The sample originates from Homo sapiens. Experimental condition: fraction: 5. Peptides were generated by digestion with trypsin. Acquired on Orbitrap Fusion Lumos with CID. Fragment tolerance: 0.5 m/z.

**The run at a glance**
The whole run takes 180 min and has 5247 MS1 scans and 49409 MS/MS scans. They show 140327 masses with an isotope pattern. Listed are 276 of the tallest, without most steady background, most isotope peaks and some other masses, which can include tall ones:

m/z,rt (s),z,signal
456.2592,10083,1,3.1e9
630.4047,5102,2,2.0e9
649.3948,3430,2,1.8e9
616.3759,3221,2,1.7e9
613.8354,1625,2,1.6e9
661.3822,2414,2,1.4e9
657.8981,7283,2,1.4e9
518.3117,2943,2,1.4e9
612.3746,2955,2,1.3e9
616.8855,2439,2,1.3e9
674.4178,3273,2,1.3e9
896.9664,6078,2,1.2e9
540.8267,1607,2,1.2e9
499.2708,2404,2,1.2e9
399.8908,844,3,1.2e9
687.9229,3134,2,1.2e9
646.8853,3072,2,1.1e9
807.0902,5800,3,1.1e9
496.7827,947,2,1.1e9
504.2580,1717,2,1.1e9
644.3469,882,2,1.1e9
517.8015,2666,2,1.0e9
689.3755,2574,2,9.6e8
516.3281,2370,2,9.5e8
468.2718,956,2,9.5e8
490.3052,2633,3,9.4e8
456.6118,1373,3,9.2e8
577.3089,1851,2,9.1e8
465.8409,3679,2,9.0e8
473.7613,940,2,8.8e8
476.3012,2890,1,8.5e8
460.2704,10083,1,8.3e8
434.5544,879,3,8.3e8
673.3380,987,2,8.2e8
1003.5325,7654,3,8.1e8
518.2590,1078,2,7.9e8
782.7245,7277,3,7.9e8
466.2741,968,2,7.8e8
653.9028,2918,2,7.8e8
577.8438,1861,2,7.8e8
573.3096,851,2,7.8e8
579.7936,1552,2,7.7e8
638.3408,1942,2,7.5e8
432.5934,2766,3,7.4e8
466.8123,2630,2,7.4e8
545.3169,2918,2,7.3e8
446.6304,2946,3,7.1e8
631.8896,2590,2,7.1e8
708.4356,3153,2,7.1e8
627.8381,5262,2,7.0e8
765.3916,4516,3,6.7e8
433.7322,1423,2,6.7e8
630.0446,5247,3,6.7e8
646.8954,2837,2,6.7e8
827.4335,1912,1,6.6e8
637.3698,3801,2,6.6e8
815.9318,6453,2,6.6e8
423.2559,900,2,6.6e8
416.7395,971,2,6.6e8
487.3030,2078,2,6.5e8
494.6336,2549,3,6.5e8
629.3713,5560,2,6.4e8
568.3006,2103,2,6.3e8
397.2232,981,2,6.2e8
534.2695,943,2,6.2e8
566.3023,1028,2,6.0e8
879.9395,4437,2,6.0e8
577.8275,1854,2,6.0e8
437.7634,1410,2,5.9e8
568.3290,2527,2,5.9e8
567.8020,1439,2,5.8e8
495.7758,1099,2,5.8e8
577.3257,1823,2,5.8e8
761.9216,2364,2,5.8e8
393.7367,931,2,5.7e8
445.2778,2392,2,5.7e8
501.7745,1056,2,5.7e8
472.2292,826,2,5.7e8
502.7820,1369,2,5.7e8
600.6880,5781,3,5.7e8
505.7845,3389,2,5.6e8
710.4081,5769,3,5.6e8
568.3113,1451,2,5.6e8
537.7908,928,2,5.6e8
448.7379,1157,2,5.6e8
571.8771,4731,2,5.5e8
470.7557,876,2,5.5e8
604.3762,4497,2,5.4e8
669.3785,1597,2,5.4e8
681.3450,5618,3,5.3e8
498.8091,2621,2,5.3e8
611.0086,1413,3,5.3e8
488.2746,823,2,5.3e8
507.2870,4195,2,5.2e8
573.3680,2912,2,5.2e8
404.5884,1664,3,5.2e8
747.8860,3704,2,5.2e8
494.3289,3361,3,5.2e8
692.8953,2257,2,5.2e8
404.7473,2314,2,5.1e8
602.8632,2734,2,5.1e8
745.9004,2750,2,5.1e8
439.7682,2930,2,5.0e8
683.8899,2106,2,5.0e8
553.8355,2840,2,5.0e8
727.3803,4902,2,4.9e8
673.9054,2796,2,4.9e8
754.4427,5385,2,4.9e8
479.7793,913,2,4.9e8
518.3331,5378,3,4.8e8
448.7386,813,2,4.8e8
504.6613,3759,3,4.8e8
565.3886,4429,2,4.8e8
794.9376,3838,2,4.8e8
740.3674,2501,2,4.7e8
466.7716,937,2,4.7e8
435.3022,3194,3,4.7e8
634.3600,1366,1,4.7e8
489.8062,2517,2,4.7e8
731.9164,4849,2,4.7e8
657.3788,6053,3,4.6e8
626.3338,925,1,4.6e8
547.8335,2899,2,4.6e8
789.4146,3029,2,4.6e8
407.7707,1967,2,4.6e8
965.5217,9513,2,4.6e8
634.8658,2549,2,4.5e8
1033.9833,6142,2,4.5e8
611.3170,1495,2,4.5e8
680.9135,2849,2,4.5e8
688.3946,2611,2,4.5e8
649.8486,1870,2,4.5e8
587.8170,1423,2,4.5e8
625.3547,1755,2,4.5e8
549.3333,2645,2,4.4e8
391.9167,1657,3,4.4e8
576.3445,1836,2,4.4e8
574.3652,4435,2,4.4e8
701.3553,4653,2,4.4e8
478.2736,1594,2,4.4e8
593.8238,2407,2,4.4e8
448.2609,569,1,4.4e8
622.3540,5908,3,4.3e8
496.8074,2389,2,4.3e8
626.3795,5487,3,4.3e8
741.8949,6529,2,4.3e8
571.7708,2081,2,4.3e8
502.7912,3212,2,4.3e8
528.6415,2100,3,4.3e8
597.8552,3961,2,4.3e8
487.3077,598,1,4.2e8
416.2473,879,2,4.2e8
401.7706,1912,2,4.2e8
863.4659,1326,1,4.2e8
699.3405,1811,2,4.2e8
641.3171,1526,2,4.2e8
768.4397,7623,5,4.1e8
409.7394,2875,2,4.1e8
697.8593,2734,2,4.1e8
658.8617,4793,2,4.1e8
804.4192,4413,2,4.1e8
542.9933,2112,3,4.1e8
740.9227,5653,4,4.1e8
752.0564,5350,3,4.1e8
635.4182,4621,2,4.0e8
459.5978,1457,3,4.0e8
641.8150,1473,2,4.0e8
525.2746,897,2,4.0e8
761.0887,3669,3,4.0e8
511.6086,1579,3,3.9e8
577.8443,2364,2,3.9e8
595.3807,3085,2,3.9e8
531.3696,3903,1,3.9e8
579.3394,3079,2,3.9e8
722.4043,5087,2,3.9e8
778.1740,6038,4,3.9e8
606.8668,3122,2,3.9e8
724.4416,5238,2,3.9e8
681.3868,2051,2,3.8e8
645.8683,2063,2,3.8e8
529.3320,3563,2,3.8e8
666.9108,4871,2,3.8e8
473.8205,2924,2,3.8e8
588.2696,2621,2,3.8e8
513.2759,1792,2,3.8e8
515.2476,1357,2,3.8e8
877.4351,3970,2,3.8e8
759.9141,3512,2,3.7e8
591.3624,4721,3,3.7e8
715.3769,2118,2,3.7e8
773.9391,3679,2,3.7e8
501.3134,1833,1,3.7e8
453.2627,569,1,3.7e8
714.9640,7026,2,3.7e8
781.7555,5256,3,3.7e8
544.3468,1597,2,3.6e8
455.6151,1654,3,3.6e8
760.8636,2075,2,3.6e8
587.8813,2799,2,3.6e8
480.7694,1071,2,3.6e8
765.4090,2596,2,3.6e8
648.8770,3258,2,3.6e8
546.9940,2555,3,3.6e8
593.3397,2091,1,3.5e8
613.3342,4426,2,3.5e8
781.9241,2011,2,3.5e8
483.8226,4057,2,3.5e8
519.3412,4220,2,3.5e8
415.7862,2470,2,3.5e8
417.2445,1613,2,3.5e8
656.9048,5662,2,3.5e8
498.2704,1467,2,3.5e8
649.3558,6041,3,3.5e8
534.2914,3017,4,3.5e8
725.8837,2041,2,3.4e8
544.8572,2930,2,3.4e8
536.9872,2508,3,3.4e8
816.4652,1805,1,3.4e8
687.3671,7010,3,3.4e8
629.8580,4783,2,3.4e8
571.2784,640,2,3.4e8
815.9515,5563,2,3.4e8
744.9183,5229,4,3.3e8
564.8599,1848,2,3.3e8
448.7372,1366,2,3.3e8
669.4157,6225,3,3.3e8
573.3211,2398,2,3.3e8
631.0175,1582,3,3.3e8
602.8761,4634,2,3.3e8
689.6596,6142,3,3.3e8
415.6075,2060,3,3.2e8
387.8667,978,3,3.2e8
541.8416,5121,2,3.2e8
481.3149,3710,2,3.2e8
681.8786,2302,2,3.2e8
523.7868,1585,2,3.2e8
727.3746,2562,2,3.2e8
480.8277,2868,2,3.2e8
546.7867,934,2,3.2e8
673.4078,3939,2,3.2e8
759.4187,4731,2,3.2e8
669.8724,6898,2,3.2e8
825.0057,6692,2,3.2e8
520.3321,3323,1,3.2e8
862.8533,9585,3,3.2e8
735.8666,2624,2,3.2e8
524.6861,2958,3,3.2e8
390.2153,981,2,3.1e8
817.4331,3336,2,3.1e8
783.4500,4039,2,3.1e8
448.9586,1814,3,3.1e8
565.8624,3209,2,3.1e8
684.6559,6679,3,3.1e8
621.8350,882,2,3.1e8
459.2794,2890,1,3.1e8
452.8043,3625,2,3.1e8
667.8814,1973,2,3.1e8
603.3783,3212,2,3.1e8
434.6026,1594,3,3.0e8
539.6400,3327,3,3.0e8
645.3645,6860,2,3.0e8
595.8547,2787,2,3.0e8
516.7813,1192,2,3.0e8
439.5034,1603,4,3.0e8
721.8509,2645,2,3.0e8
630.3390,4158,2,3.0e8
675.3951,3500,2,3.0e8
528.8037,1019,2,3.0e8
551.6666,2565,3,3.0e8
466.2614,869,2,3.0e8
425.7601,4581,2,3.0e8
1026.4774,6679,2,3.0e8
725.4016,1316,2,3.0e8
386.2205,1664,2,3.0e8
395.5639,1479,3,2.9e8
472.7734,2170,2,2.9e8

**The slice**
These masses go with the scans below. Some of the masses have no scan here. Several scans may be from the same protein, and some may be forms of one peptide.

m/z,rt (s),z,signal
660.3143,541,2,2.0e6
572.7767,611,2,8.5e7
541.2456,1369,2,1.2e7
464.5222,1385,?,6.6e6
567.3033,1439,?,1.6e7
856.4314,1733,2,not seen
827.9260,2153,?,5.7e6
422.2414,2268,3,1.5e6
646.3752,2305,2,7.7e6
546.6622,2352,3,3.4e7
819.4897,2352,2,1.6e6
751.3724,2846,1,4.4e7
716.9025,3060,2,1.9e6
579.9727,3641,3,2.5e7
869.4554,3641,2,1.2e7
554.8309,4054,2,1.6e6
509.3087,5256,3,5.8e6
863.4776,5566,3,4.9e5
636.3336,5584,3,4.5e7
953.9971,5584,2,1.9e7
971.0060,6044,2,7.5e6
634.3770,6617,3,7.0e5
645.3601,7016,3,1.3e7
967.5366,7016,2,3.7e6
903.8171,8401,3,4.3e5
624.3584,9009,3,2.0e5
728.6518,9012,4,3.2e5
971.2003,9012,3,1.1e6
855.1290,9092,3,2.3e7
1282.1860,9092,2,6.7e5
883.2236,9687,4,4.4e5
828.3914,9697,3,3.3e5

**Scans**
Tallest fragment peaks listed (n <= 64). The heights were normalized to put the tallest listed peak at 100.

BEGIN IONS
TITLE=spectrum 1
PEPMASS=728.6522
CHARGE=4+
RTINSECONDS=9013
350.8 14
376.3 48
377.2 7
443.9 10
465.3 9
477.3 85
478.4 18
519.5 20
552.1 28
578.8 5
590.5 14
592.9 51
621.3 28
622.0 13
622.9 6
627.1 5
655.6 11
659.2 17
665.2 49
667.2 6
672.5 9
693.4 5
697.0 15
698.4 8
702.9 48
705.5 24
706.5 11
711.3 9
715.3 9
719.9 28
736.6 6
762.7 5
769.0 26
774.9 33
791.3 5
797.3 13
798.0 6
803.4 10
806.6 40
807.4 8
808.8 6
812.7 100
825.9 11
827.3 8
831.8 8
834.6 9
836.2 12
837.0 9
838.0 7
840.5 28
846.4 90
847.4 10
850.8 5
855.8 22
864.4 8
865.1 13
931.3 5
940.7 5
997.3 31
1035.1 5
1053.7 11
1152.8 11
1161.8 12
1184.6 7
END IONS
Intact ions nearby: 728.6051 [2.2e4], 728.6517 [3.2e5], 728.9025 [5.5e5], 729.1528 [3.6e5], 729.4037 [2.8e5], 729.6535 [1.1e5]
Peptide call: [TMT6plex]-K[TMT6plex]IWC[Trioxidation]FGPDGTGPNILTDITK[TMT6plex] - very likely, 90%
Source protein: Elongation factor 2 (EEF2, P13639)
Ion assignments: 350.8 b_2++; 376.3 y_1; 377.2 y_1 13C; 443.9 b_3++; 477.3 y_2; 478.4 y_2 13C; 519.5 b_4++; 590.5 y_3; 592.9 b_5++; 621.3 b_6++; 672.5 a_2; 705.5 y_4; 706.5 y_4 13C; 806.6 b_10++ or y_5; 836.2 y_14++; 864.4 y_15++; 940.7 b_13++; 997.3 b_14++; 1053.7 b_15++; 1152.8 b_17-H2O++; 1161.8 b_17++; 1184.6 b_5

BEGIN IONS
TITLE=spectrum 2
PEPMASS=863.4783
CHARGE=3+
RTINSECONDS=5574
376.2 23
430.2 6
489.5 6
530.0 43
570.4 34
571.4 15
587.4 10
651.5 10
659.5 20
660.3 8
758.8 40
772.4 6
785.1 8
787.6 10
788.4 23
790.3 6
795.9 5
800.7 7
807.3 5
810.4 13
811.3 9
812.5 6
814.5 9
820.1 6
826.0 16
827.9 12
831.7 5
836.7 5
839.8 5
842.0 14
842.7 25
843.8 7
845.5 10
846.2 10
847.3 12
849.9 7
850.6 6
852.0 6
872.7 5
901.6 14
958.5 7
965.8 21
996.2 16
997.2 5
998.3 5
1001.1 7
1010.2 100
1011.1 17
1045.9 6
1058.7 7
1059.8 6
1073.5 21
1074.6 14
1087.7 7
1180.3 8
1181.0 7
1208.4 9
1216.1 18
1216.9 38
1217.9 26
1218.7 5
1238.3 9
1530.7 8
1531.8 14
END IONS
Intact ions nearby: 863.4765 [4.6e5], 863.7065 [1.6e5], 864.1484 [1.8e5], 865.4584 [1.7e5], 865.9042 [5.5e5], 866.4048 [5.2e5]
Peptide call: [TMT6plex]-SLGGDEGLDITQDMK[TMT6plex]PPK[TMT6plex] - near certain, 99%
Source protein: DNA replication complex GINS protein PSF1 (GINS1, Q14691)
Ion assignments: 376.2 y_1; 430.2 b_2; 530.0 y_5++; 570.4 y_3; 571.4 y_3 13C; 587.4 y_6++; 651.5 y_7++; 659.5 b_5; 660.3 b_5 13C; 758.8 y_9++; 788.4 b_6; 831.7 b_14++; 845.5 b_7; 872.7 y_11++; 958.5 b_8; 965.8 y_13++; 1001.1 b_15-H2O++; 1010.2 b_15++; 1073.5 b_9; 1074.6 b_9 13C; 1530.7 b_13

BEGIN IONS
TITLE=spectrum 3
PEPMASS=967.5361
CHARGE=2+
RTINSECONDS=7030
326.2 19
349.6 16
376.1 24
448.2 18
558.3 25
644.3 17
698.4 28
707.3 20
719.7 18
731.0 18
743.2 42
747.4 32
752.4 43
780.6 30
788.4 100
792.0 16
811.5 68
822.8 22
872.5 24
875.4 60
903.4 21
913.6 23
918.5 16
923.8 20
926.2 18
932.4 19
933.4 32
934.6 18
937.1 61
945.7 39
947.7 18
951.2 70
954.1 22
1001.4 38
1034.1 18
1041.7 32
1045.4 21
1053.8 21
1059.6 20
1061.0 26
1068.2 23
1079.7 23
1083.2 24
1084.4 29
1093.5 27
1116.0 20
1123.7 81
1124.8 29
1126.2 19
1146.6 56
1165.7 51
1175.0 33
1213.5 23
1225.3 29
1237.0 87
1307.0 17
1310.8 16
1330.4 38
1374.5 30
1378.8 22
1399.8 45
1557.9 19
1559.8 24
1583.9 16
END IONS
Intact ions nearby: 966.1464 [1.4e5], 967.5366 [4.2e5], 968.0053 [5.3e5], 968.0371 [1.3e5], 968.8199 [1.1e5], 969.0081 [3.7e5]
Peptide call: [TMT6plex]-FASYLTFSPSEVK[TMT6plex] - near certain, 99%
Source protein: Delta-1-pyrroline-5-carboxylate synthase (ALDH18A1, P54886)
Ion assignments: 376.1 y_1; 448.2 b_2; 698.4 b_4; 788.4 y_5; 811.5 b_5; 875.4 y_6; 1059.6 b_7; 1123.7 y_8; 1124.8 y_8 13C; 1146.6 b_8; 1237.0 y_9; 1399.8 y_10; 1557.9 y_12

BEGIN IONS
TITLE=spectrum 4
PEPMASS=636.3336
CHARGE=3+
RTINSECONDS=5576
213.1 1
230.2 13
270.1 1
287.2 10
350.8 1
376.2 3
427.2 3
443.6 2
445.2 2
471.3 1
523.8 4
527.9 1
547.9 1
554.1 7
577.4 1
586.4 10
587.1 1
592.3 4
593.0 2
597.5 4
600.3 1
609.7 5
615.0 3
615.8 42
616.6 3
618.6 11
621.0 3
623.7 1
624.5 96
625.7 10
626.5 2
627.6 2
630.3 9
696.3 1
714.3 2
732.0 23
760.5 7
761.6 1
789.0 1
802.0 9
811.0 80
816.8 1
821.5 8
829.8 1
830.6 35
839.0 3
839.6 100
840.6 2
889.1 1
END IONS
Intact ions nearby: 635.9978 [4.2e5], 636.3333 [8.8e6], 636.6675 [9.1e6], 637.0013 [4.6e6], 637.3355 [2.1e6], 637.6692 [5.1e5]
Peptide call: [TMT6plex]-K[TMT6plex]IWC[Carbamidomethyl]FGPDGTGPN - near certain, 99%
Source protein: Elongation factor 2 (EEF2, P13639)
Ion assignments: 230.2 y_2; 287.2 y_3; 427.2 y_5-H2O; 445.2 y_5; 523.8 b_4++; 597.5 b_5++; 630.3 p-H2O+++; 732.0 b_8++; 760.5 b_9++; 802.0 b_10-H2O++; 811.0 b_10++; 830.6 b_11-H2O++; 839.6 b_11++

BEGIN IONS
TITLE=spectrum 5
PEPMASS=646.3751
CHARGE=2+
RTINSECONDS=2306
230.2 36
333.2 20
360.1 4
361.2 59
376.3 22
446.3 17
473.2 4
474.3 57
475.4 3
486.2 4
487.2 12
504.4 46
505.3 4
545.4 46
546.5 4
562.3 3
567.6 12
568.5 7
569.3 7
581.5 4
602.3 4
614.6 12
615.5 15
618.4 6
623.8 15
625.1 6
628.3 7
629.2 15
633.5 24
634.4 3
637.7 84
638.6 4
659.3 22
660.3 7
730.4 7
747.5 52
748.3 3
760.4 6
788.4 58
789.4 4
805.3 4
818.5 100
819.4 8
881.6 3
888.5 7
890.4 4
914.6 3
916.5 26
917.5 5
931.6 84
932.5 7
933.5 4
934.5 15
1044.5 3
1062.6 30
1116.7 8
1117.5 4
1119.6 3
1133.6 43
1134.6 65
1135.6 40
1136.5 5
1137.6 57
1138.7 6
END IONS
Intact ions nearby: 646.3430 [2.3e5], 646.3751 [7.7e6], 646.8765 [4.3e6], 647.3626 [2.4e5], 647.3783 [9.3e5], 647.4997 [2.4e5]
Peptide call: [TMT6plex]-MIANEQK[TMT6plex] - near certain, 99%
Source protein: Ubiquitin carboxyl-terminal hydrolase 48 (USP48, Q86UV5)
Ion assignments: 333.2 a_1; 361.2 b_1; 376.3 y_1; 446.3 a_2; 474.3 b_2; 475.4 b_2 13C; 487.2 y_2-NH3; 504.4 y_2; 505.3 y_2 13C; 545.4 b_3; 546.5 b_3 13C; 633.5 y_3; 634.4 y_3 13C; 637.7 p-H2O++; 659.3 b_4; 660.3 b_4 13C; 730.4 y_4-NH3; 747.5 y_4; 748.3 y_4 13C; 760.4 a_5; 788.4 b_5; 789.4 b_5 13C; 818.5 y_5; 819.4 y_5 13C; 888.5 a_6; 914.6 y_6-NH3; 916.5 b_6; 917.5 b_6 13C; 931.6 y_6; 932.5 y_6 13C

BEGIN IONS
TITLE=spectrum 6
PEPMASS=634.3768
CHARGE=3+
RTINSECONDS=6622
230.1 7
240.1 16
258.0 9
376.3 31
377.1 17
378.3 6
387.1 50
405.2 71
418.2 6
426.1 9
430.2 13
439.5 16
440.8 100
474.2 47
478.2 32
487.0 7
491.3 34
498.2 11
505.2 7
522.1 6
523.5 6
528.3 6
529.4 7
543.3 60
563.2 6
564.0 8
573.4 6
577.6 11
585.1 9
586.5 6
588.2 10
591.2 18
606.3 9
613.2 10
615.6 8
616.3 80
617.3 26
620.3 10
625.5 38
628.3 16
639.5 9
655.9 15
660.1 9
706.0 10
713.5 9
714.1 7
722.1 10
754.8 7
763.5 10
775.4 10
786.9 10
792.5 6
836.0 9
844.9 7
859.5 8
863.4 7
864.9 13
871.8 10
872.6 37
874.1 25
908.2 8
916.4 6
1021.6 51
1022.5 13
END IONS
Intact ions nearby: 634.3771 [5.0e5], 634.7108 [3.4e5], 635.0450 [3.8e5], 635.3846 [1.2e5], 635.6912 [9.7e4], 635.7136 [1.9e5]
Peptide call: [TMT6plex]-VFDAIMN[Deamidated]FK[TMT6plex]K[TMT6plex] - near certain, 99%
Source protein: Elongation factor 2 (EEF2, P13639)
Ion assignments: 376.3 y_1; 440.8 y_3++; 563.2 a_3; 564.0 y_5++; 573.4 b_3-H2O; 585.1 b_8++; 591.2 b_3; 620.3 y_6++; 655.9 y_7++; 713.5 y_8++; 763.5 b_9++; 775.4 b_5; 786.9 y_9++; 1021.6 b_7; 1022.5 b_7 13C

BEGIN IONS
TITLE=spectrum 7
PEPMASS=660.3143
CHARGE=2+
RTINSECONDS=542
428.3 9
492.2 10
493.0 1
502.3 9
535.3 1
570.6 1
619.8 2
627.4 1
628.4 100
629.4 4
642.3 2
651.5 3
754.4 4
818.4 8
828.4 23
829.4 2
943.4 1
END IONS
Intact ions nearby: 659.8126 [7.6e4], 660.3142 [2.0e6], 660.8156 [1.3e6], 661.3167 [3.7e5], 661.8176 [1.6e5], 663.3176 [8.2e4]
Peptide call: [TMT6plex]-M[Oxidation]DPNDQAQR - very likely, 90%
Source protein: Engulfment and cell motility protein 2 (ELMO2, Q96JJ3)
Ion assignments: 492.2 b_2; 493.0 b_2 13C; 502.3 y_4; 651.5 p-H2O++; 818.4 b_5; 828.4 y_7; 829.4 y_7 13C

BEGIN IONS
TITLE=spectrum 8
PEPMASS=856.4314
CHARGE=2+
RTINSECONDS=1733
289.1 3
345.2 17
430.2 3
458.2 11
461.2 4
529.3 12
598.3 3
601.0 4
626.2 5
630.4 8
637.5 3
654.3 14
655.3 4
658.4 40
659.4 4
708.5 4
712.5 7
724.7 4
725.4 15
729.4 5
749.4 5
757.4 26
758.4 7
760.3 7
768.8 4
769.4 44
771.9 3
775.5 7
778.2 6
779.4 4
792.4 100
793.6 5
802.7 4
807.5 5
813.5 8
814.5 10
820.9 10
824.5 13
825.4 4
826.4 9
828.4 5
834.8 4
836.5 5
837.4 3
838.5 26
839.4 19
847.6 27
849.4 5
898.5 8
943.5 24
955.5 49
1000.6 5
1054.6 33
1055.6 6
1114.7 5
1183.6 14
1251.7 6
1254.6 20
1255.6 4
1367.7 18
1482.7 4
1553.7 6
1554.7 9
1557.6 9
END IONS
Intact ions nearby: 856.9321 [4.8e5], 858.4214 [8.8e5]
Peptide call: [TMT6plex]-DLAEVGEGGGHSQAR - near certain, 99%
Source protein: 182 kDa tankyrase-1-binding protein (TNKS1BP1, Q9C0C2)
Ion assignments: 345.2 b_1; 430.2 a_2; 458.2 b_2; 461.2 y_4; 529.3 b_3; 598.3 y_5; 630.4 a_4; 637.5 y_6-H2O; 655.3 y_6; 658.4 b_4; 659.4 b_4 13C; 712.5 y_7; 729.4 a_5; 757.4 b_5; 758.4 b_5 13C; 769.4 y_8; 814.5 b_6; 847.6 p-H2O++; 898.5 y_9; 943.5 b_7; 955.5 y_10; 1000.6 b_8; 1054.6 y_11; 1055.6 y_11 13C; 1183.6 y_12; 1251.7 b_11; 1254.6 y_13; 1255.6 y_13 13C; 1367.7 y_14

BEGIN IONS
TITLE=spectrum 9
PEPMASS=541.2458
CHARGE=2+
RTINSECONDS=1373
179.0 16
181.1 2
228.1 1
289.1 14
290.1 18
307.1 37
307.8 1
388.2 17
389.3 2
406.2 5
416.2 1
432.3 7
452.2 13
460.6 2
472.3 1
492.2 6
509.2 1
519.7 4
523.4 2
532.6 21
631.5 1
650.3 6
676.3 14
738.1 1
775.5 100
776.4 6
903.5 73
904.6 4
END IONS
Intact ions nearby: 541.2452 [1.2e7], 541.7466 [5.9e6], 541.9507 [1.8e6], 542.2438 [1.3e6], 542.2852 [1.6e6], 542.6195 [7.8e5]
Peptide call: [TMT6plex]-SDPM[Oxidation]VQC[Carbamidomethyl] - very likely, 95%
Source protein: Elongation factor 2 (EEF2, P13639)
Ion assignments: 179.0 y_1; 289.1 y_2-H2O; 290.1 y_2-NH3; 307.1 y_2; 388.2 y_3-H2O; 389.3 y_3-H2O 13C; 406.2 y_3; 432.3 b_2; 532.6 p-H2O++; 650.3 y_5; 676.3 b_4; 775.5 b_5; 776.4 b_5 13C; 903.5 b_6; 904.6 b_6 13C

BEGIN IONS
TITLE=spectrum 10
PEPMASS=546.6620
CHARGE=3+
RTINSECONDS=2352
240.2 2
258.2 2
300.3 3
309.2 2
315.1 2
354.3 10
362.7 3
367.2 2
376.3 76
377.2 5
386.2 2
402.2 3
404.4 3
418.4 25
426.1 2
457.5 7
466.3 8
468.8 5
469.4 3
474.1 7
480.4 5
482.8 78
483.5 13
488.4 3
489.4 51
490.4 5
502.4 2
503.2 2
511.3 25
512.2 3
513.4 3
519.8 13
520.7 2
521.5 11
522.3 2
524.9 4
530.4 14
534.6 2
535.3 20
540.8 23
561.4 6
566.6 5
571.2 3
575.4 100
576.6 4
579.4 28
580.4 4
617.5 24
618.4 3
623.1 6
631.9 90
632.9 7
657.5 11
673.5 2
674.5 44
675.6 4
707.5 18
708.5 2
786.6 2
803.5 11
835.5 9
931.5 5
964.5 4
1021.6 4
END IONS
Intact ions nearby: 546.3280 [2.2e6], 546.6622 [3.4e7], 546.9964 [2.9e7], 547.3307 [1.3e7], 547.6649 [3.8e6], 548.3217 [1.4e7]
Peptide call: [TMT6plex]-HLVQQEGQLK[TMT6plex] - near certain, 99%
Source protein: Involucrin (IVL, P07476)
Ion assignments: 309.2 y_3++; 354.3 b_4++; 367.2 b_1; 376.3 y_1; 377.2 y_1 13C; 418.4 b_5++; 466.3 y_6++; 480.4 b_2; 482.8 b_6++; 489.4 y_2; 490.4 y_2 13C; 511.3 b_7++; 521.5 y_7-H2O++; 530.4 y_7++; 540.8 p-H2O+++; 561.4 b_3-H2O; 575.4 b_8++; 579.4 b_3; 580.4 b_3 13C; 617.5 y_3; 618.4 y_3 13C; 631.9 b_9++; 657.5 y_4-NH3; 674.5 y_4; 675.6 y_4 13C; 707.5 b_4; 708.5 b_4 13C; 803.5 y_5; 835.5 b_5; 931.5 y_6; 964.5 b_6; 1021.6 b_7

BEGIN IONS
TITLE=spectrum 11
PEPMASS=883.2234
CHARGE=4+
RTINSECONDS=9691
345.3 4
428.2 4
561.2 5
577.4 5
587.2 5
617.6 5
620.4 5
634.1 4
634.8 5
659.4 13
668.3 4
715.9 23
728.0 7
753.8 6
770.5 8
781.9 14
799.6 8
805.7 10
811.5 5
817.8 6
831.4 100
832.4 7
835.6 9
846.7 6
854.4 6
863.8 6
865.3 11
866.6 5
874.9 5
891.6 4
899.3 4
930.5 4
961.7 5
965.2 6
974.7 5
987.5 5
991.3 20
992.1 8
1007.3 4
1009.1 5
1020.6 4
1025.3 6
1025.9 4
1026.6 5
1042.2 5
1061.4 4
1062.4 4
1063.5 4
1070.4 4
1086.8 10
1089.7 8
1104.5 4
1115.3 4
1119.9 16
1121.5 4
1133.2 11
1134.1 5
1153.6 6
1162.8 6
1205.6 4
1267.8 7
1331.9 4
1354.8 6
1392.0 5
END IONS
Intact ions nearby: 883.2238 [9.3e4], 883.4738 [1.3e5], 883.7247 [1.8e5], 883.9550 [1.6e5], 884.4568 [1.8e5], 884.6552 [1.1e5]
Peptide call: [TMT6plex]-LINNAITALLSQEGDVVASNAELESQFQAVR - very likely, 90%
Source protein: DnaJ homolog subfamily C member 13 (DNAJC13, O75165)
Ion assignments: 345.3 y_3; 620.4 y_5; 835.6 y_7; 991.3 b_17++; 1025.3 y_19++; 1026.6 b_18++; 1162.8 b_21++; 1331.9 y_25++

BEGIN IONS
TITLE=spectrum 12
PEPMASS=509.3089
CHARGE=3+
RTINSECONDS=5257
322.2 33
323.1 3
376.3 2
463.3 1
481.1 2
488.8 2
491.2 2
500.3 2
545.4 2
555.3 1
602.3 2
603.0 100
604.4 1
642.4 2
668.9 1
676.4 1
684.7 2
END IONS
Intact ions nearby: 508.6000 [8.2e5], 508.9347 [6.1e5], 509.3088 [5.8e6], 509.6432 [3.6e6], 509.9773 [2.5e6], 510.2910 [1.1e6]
Peptide call: [TMT6plex]-K[TMT6plex]ILFEDFR - near certain, 98%
Source protein: Prolyl 3-hydroxylase OGFOD1 (OGFOD1, Q8N543)
Ion assignments: 322.2 y_2; 603.0 b_6++

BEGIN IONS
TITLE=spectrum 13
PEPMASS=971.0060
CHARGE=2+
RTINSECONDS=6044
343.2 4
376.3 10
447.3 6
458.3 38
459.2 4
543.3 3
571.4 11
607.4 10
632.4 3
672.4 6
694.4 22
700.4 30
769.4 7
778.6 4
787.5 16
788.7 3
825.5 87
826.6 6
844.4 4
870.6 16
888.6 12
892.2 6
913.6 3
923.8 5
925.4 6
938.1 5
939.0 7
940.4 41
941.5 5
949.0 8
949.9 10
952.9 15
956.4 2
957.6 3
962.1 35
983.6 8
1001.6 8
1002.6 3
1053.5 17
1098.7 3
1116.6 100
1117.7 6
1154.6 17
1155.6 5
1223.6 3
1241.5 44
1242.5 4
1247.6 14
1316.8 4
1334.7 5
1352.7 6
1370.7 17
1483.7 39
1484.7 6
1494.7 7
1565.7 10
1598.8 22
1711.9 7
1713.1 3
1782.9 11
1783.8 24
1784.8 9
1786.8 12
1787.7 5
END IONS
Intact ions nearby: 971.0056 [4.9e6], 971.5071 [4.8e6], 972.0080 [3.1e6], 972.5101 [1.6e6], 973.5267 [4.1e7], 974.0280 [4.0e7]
Peptide call: [TMT6plex]-IDLESTIDMSC[Carbamidomethyl]AK[TMT6plex] - near certain, 99%
Source protein: Prolyl 3-hydroxylase OGFOD1 (OGFOD1, Q8N543)
Ion assignments: 343.2 b_1; 376.3 y_1; 447.3 y_2; 458.3 b_2; 459.2 b_2 13C; 543.3 a_3; 571.4 b_3; 607.4 y_3; 672.4 a_4; 694.4 y_4; 700.4 b_4; 769.4 b_5-H2O; 787.5 b_5; 788.7 b_5 13C; 825.5 y_5; 826.6 y_5 13C; 870.6 b_6-H2O; 888.6 b_6; 940.4 y_6; 941.5 y_6 13C; 962.1 p-H2O++; 983.6 b_7-H2O; 1001.6 b_7; 1002.6 b_7 13C; 1053.5 y_7; 1098.7 b_8-H2O; 1116.6 b_8; 1117.7 b_8 13C; 1154.6 y_8; 1155.6 y_8 13C; 1223.6 y_9-H2O; 1241.5 y_9; 1242.5 y_9 13C; 1247.6 b_9; 1316.8 b_10-H2O; 1334.7 b_10; 1352.7 y_10-H2O; 1370.7 y_10; 1483.7 y_11; 1484.7 y_11 13C; 1494.7 b_11; 1565.7 b_12; 1598.8 y_12

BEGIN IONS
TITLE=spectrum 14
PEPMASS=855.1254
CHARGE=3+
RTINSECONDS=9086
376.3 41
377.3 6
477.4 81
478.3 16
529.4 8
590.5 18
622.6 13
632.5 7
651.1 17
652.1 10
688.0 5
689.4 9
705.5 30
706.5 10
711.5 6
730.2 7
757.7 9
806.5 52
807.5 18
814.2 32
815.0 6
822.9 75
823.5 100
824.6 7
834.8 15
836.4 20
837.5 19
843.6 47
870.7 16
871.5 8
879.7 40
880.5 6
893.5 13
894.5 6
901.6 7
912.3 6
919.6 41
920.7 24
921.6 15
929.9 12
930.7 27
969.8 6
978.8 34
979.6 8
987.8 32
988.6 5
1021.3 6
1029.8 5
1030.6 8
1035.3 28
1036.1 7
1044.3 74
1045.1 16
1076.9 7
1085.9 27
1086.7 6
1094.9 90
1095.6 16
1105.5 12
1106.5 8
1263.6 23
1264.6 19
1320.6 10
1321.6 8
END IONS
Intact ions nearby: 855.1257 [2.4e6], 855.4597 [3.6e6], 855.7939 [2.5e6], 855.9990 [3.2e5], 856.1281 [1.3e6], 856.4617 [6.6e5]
Compared with scan 1, the neutral mass is about 348.23 Da lighter. Shared peaks include that scan's y_1, y_2, y_3 and y_4. Moved by the same mass, divided by the ion's charge: scan 1's b_14++ to 822.9 (b_13++ here), b_15++ to 879.7 (b_14++ here), b_17++ to 987.8 (b_16++ here).
Peptide call: [TMT6plex]-IWC[Carbamidomethyl]FGPDGTGPNILTDITK[TMT6plex] - near certain, 99%
Source protein: Elongation factor 2 (EEF2, P13639)
Ion assignments: 376.3 y_1; 377.3 y_1 13C; 477.4 y_2; 478.3 y_2 13C; 529.4 b_2; 590.5 y_3; 622.6 y_9++; 632.5 b_9++; 651.1 y_10++; 689.4 b_3; 705.5 y_4; 706.5 y_4 13C; 730.2 y_12++; 757.7 b_12-H2O++; 806.5 y_5; 807.5 y_5 13C; 814.2 b_13-H2O++; 822.9 b_13++; 836.4 b_4 or y_14++; 870.7 b_14-H2O++; 879.7 b_14++; 893.5 b_5; 894.5 b_5 13C; 901.6 y_6-H2O; 919.6 y_6; 920.7 y_6 13C; 929.9 b_15++; 978.8 b_16-H2O++; 987.8 b_16++; 1035.3 b_17-H2O++; 1044.3 b_17++; 1094.9 b_18++; 1105.5 b_7; 1106.5 b_7 13C; 1263.6 b_9; 1264.6 b_9 13C; 1320.6 b_10; 1321.6 b_10 13C

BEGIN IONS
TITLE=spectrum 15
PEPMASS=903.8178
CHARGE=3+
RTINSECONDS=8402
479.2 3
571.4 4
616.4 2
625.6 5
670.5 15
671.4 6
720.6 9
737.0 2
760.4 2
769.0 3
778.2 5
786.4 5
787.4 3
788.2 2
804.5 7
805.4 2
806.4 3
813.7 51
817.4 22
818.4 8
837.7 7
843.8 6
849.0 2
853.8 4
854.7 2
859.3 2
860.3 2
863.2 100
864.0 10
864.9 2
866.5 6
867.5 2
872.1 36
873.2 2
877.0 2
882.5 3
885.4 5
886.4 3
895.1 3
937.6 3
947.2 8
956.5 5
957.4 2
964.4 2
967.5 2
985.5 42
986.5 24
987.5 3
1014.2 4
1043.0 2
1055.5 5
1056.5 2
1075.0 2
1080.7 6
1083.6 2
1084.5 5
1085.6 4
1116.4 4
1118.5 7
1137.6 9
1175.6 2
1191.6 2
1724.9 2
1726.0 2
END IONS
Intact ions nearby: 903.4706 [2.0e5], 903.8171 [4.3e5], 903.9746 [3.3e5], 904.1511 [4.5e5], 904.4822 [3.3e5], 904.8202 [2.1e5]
Peptide call: [TMT6plex]-ELVVPVAGSC[Carbamidomethyl]VVDAVPAPGPSPSLY - very likely, 90%
Source protein: Ephrin type-B receptor 4 (EPHB4, P54760)
Ion assignments: 479.2 y_4; 571.4 b_3; 670.5 b_4; 671.4 b_4 13C; 720.6 b_12++; 769.0 b_13-H2O++; 804.5 b_14-H2O++; 813.7 b_14++; 817.4 y_8; 818.4 y_8 13C; 863.2 b_15++; 866.5 b_6; 867.5 b_6 13C; 937.6 b_7; 947.2 b_17++; 967.5 y_10-H2O; 985.5 y_10; 986.5 y_10 13C; 1084.5 y_11; 1085.6 y_11 13C; 1137.6 y_12-H2O; 1724.9 b_15; 1726.0 b_15 13C

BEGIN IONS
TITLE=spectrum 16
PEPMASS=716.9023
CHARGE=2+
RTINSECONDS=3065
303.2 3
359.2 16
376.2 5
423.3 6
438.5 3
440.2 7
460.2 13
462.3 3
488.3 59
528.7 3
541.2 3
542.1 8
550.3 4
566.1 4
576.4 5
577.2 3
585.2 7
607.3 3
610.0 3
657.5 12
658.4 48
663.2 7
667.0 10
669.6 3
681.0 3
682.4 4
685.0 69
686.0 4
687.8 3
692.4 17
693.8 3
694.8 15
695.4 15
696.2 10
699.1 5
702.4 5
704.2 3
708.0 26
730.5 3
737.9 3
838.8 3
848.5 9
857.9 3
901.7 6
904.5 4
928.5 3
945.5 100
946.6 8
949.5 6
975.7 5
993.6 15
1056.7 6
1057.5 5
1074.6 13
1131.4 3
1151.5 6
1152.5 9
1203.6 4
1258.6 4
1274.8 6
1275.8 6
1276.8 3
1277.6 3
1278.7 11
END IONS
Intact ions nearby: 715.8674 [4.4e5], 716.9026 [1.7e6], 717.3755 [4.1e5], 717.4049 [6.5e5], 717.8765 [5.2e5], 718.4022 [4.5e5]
Peptide call: [TMT6plex]-EEPPPLTPPAR - near certain, 99%
Source protein: 182 kDa tankyrase-1-binding protein (TNKS1BP1, Q9C0C2)
Ion assignments: 359.2 b_1; 376.2 y_7++; 423.3 y_4-NH3; 440.2 y_4; 460.2 a_2; 488.3 b_2; 541.2 y_5; 585.2 b_3; 682.4 b_4; 708.0 p-H2O++; 848.5 y_8; 928.5 y_9-NH3; 945.5 y_9; 946.6 y_9 13C; 993.6 b_7; 1074.6 y_10; 1258.6 b_10

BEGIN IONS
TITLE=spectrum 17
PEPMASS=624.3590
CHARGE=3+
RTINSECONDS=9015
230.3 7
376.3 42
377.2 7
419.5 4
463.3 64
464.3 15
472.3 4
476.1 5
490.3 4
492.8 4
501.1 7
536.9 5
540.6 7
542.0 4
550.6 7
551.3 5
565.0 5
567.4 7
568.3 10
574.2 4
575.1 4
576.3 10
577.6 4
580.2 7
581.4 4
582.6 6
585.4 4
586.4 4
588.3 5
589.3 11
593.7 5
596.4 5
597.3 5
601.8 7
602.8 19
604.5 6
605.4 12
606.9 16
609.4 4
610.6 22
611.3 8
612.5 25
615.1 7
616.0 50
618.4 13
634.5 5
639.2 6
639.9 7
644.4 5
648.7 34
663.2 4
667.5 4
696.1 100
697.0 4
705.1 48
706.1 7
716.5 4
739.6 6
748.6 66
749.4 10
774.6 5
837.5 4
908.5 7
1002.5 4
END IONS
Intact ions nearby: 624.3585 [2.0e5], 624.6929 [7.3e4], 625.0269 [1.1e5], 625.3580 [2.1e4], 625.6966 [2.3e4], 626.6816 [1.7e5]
Peptide call: [TMT6plex]-LFM[Oxidation]SLLEDTLSK[TMT6plex] - likely, 80%
Source protein: Ubiquitin carboxyl-terminal hydrolase 48 (USP48, Q86UV5), if the peptide is right
Ion assignments: 376.3 y_1; 377.2 y_1 13C; 463.3 y_2; 464.3 y_2 13C; 472.3 b_2-H2O; 490.3 b_2; 576.3 y_3; 589.3 b_8-H2O++ or b_8-NH3++; 648.7 b_9++; 696.1 b_10-H2O++; 705.1 b_10++; 748.6 b_11++; 837.5 b_5

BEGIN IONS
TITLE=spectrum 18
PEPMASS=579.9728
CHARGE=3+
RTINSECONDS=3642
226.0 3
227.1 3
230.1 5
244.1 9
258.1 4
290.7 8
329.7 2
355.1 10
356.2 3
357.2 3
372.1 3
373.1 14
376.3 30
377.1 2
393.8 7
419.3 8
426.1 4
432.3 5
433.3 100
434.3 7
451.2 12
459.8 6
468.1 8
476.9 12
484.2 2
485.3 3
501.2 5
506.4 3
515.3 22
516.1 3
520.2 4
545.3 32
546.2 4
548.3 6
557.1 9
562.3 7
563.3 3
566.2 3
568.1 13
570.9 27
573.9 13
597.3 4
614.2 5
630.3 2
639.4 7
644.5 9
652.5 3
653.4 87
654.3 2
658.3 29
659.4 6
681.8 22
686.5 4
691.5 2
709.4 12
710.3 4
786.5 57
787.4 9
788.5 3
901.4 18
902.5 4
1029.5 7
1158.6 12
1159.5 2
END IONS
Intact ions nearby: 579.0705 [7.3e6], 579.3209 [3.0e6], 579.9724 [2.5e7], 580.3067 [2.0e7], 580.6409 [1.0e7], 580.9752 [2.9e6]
Peptide call: [TMT6plex]-DAELQDQEFGK[TMT6plex] - near certain, 99%
Source protein: 182 kDa tankyrase-1-binding protein (TNKS1BP1, Q9C0C2)
Ion assignments: 290.7 y_3++; 355.1 y_4++; 376.3 y_1; 377.1 y_1 13C; 393.8 b_5++; 419.3 y_5++; 433.3 y_2; 434.3 y_2 13C; 451.2 b_6++; 476.9 y_6++; 515.3 b_7++; 545.3 b_3; 546.2 b_3 13C; 562.3 y_3-H2O; 570.9 b_8-H2O++; 573.9 p-H2O+++; 597.3 y_8++; 630.3 a_4; 644.5 b_9-H2O++; 653.4 b_9++; 658.3 b_4; 659.4 b_4 13C; 681.8 b_10++; 709.4 y_4; 710.3 y_4 13C; 786.5 b_5; 787.4 b_5 13C; 901.4 b_6; 902.5 b_6 13C; 1029.5 b_7; 1158.6 b_8; 1159.5 b_8 13C

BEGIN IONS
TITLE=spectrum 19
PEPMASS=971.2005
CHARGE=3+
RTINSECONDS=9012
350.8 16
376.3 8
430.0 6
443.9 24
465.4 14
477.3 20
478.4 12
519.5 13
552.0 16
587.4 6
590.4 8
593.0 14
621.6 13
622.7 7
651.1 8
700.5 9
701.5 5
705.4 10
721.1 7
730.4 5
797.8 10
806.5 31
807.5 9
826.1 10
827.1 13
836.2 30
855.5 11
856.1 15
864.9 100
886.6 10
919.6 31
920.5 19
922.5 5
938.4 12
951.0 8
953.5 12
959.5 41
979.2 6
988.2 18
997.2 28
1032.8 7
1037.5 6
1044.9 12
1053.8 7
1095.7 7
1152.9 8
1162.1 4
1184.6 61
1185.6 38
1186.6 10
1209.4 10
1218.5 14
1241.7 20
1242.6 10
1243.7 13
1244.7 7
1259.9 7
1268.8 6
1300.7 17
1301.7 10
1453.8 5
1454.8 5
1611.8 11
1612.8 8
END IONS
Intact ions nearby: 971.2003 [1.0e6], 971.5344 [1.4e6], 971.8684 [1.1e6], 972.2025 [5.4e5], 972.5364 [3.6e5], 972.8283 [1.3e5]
The same neutral mass as scan 1, at another charge and at about the same time. Recurring here: scan 1's b_15++, b_17++, y_1, y_2, y_3, y_4, y_14++ and y_15++.
Peptide call: [TMT6plex]-K[TMT6plex]IWC[Trioxidation]FGPDGTGPNILTDITK[TMT6plex] - very likely, 90%
Source protein: Elongation factor 2 (EEF2, P13639)
Ion assignments: 350.8 b_2++; 376.3 y_1; 443.9 b_3++; 477.3 y_2; 519.5 b_4++; 587.4 b_1; 590.4 y_3; 593.0 b_5++; 621.6 b_6++; 651.1 y_10++; 700.5 b_2; 705.4 y_4; 721.1 y_12-H2O++; 806.5 y_5; 807.5 y_5 13C; 826.1 b_11-H2O++; 827.1 y_14-H2O++; 836.2 y_14++; 855.5 y_15-H2O++; 864.9 y_15++; 886.6 b_3; 919.6 y_6; 920.5 y_6 13C; 938.4 y_16++; 988.2 b_14-H2O++; 997.2 b_14++; 1032.8 y_7; 1037.5 b_4; 1053.8 b_15++; 1162.1 b_17++; 1184.6 b_5; 1185.6 b_5 13C; 1218.5 b_18++; 1241.7 b_6; 1242.6 b_6 13C; 1243.7 y_9; 1244.7 y_9 13C; 1259.9 b_19-H2O++; 1268.8 b_19++; 1300.7 y_10; 1301.7 y_10 13C; 1453.8 b_8; 1454.8 b_8 13C; 1611.8 b_10; 1612.8 b_10 13C

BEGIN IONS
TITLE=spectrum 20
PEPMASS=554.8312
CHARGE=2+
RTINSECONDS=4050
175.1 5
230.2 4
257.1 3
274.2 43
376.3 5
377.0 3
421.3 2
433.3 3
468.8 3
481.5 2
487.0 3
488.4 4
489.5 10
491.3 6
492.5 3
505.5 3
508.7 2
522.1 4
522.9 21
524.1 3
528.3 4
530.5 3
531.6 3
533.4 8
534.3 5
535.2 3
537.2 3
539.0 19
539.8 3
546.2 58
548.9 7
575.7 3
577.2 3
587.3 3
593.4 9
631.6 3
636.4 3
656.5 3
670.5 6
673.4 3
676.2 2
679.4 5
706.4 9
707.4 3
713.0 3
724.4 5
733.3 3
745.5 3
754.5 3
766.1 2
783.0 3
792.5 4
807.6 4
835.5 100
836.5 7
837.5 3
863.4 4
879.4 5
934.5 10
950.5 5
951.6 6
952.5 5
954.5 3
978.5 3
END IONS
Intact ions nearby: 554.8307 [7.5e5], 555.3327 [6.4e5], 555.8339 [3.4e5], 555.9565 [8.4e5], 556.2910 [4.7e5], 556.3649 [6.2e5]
Peptide call: [TMT6plex]-SLYIEVR - near certain, 98%
Source protein: DNA replication complex GINS protein PSF1 (GINS1, Q14691)
Ion assignments: 175.1 y_1; 274.2 y_2; 546.2 p-H2O++; 593.4 b_3; 679.4 y_5; 706.4 b_4; 707.4 b_4 13C; 792.5 y_6; 835.5 b_5; 836.5 b_5 13C; 934.5 b_6

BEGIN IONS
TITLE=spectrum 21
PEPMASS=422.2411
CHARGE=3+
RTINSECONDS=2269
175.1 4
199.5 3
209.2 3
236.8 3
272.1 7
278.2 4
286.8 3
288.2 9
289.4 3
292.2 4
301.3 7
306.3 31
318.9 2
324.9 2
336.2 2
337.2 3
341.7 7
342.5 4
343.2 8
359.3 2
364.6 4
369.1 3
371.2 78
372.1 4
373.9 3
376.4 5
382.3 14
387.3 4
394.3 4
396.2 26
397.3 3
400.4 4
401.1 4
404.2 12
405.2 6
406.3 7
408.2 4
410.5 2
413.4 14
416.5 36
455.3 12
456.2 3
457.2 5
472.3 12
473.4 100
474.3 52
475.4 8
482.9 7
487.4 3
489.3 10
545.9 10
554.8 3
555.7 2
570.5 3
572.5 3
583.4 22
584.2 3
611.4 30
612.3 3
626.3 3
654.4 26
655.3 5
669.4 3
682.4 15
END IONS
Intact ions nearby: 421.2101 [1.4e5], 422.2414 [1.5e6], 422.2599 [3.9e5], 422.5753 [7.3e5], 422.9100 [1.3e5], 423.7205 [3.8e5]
Peptide call: [TMT6plex]-APGQAHWLR - near certain, 99%
Source protein: Ephrin type-B receptor 4 (EPHB4, P54760)
Ion assignments: 175.1 y_1; 288.2 y_2; 301.3 b_1; 306.3 y_4++; 341.7 y_5++; 396.2 b_6++; 416.5 p-H2O+++; 455.3 b_3; 474.3 y_3; 475.4 y_3 13C; 489.3 b_7++; 545.9 b_8++; 583.4 b_4; 584.2 b_4 13C; 611.4 y_4; 612.3 y_4 13C; 654.4 b_5; 655.3 b_5 13C; 682.4 y_5

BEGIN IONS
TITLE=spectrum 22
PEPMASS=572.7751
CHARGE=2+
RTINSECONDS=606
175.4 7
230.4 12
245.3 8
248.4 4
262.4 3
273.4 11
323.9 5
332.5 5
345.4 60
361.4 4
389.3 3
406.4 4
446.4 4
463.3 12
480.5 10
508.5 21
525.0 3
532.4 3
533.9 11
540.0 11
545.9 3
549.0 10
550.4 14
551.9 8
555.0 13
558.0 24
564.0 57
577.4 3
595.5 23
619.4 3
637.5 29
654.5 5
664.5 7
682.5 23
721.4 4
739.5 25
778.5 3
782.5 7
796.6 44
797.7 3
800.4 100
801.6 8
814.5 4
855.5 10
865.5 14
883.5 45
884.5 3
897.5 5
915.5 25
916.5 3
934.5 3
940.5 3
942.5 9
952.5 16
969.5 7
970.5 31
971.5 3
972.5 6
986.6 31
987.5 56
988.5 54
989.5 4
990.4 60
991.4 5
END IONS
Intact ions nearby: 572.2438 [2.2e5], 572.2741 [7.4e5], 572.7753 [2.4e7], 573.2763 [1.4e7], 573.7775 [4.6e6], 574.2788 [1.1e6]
Peptide call: [TMT6plex]-DYSSGGSSR - near certain, 99%
Source protein: 182 kDa tankyrase-1-binding protein (TNKS1BP1, Q9C0C2)
Ion assignments: 175.4 y_1; 245.3 y_2-NH3; 262.4 y_2; 345.4 b_1; 389.3 y_4-NH3; 406.4 y_4; 446.4 y_5-NH3; 463.3 y_5; 480.5 a_2; 508.5 b_2; 532.4 y_6-H2O; 550.4 y_6; 564.0 p-H2O++; 577.4 b_3-H2O; 595.5 b_3; 619.4 y_7-H2O; 637.5 y_7; 654.5 a_4; 664.5 b_4-H2O; 682.5 b_4; 721.4 b_5-H2O; 739.5 b_5; 778.5 b_6-H2O; 782.5 y_8-H2O; 796.6 b_6; 797.7 b_6 13C; 800.4 y_8; 801.6 y_8 13C; 865.5 b_7-H2O; 883.5 b_7; 884.5 b_7 13C; 952.5 b_8-H2O; 970.5 b_8; 971.5 b_8 13C

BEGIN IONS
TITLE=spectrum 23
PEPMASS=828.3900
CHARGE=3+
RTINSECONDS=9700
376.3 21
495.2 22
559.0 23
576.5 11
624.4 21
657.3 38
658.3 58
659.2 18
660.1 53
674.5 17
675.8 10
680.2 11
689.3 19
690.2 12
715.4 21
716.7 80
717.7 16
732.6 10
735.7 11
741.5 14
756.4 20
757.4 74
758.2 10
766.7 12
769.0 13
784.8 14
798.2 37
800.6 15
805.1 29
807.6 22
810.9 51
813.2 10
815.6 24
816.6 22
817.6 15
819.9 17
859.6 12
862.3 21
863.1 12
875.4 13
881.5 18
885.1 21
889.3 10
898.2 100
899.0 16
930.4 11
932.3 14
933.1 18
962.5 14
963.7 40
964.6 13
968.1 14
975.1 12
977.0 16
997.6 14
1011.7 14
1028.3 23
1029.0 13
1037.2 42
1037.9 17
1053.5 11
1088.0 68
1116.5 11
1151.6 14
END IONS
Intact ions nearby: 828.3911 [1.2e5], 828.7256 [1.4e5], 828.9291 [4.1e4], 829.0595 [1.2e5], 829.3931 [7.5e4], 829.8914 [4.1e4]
Peptide call: [TMT6plex]-AC[Carbamidomethyl]AAAGQSGLMALYEAMFTQY - very likely, 90%
Source protein: Delta-1-pyrroline-5-carboxylate synthase (ALDH18A1, P54886)
Ion assignments: 559.0 b_10++; 624.4 b_11++; 660.1 b_12++; 674.5 b_5; 689.3 y_5; 716.7 b_13++; 798.2 b_14++; 859.6 b_7; 889.3 y_7; 898.2 b_16++; 963.7 b_17++; 1037.2 b_18++; 1088.0 b_19++; 1116.5 b_10; 1151.6 b_20++

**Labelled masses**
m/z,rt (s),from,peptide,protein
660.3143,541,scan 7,[TMT6plex]-M[Oxidation]DPNDQAQR,ELMO2
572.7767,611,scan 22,[TMT6plex]-DYSSGGSSR,TNKS1BP1
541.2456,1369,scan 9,[TMT6plex]-SDPM[Oxidation]VQC[Carbamidomethyl],EEF2
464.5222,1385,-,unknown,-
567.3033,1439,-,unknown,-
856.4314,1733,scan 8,[TMT6plex]-DLAEVGEGGGHSQAR,TNKS1BP1
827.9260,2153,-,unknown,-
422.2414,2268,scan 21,[TMT6plex]-APGQAHWLR,EPHB4
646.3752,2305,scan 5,[TMT6plex]-MIANEQK[TMT6plex],USP48
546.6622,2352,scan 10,[TMT6plex]-HLVQQEGQLK[TMT6plex],IVL
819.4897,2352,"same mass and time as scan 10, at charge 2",[TMT6plex]-HLVQQEGQLK[TMT6plex],IVL
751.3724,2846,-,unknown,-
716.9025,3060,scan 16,[TMT6plex]-EEPPPLTPPAR,TNKS1BP1
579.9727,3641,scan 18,[TMT6plex]-DAELQDQEFGK[TMT6plex],TNKS1BP1
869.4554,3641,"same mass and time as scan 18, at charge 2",[TMT6plex]-DAELQDQEFGK[TMT6plex],TNKS1BP1
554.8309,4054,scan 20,[TMT6plex]-SLYIEVR,GINS1
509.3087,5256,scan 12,[TMT6plex]-K[TMT6plex]ILFEDFR,OGFOD1
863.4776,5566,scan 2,[TMT6plex]-SLGGDEGLDITQDMK[TMT6plex]PPK[TMT6plex],GINS1
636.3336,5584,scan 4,[TMT6plex]-K[TMT6plex]IWC[Carbamidomethyl]FGPDGTGPN,EEF2
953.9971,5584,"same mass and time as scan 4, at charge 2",[TMT6plex]-K[TMT6plex]IWC[Carbamidomethyl]FGPDGTGPN,EEF2
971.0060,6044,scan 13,[TMT6plex]-IDLESTIDMSC[Carbamidomethyl]AK[TMT6plex],OGFOD1
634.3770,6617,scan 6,[TMT6plex]-VFDAIMN[Deamidated]FK[TMT6plex]K[TMT6plex],EEF2
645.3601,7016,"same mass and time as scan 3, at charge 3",[TMT6plex]-FASYLTFSPSEVK[TMT6plex],ALDH18A1
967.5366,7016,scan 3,[TMT6plex]-FASYLTFSPSEVK[TMT6plex],ALDH18A1
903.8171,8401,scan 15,[TMT6plex]-ELVVPVAGSC[Carbamidomethyl]VVDAVPAPGPSPSLY,EPHB4
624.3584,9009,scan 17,[TMT6plex]-LFM[Oxidation]SLLEDTLSK[TMT6plex] (uncertain),"USP48, if the peptide is right"
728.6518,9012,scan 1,[TMT6plex]-K[TMT6plex]IWC[Trioxidation]FGPDGTGPNILTDITK[TMT6plex],EEF2
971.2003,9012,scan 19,[TMT6plex]-K[TMT6plex]IWC[Trioxidation]FGPDGTGPNILTDITK[TMT6plex],EEF2
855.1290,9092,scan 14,[TMT6plex]-IWC[Carbamidomethyl]FGPDGTGPNILTDITK[TMT6plex],EEF2
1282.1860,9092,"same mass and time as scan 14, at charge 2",[TMT6plex]-IWC[Carbamidomethyl]FGPDGTGPNILTDITK[TMT6plex],EEF2
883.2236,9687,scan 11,[TMT6plex]-LINNAITALLSQEGDVVASNAELESQFQAVR,DNAJC13
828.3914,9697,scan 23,[TMT6plex]-AC[Carbamidomethyl]AAAGQSGLMALYEAMFTQY,ALDH18A1

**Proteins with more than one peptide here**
- Scans 1, 4, 6, 9, 14 and 19: 5 peptides of Elongation factor 2 (EEF2, P13639). These scans cover residues 300-309, 530-536 and 648-667 of its 858 residues.
- Scans 2 and 20: 2 peptides of DNA replication complex GINS protein PSF1 (GINS1, Q14691). These scans cover residues 127-151 of its 196 residues.
- Scans 3 and 23: 2 peptides of Delta-1-pyrroline-5-carboxylate synthase (ALDH18A1, P54886). These scans cover residues 160-180 and 650-662 of its 795 residues.
- Scans 8, 16, 18 and 22: 4 peptides of 182 kDa tankyrase-1-binding protein (TNKS1BP1, Q9C0C2). These scans cover residues 125-135, 859-869, 960-968 and 1237-1251 of its 1729 residues.
- Scans 12 and 13: 2 peptides of Prolyl 3-hydroxylase OGFOD1 (OGFOD1, Q8N543). These scans cover residues 117-124 and 133-145 of its 542 residues.
- Scans 15 and 21: 2 peptides of Ephrin type-B receptor 4 (EPHB4, P54760). These scans cover residues 66-74 and 214-238 of its 987 residues.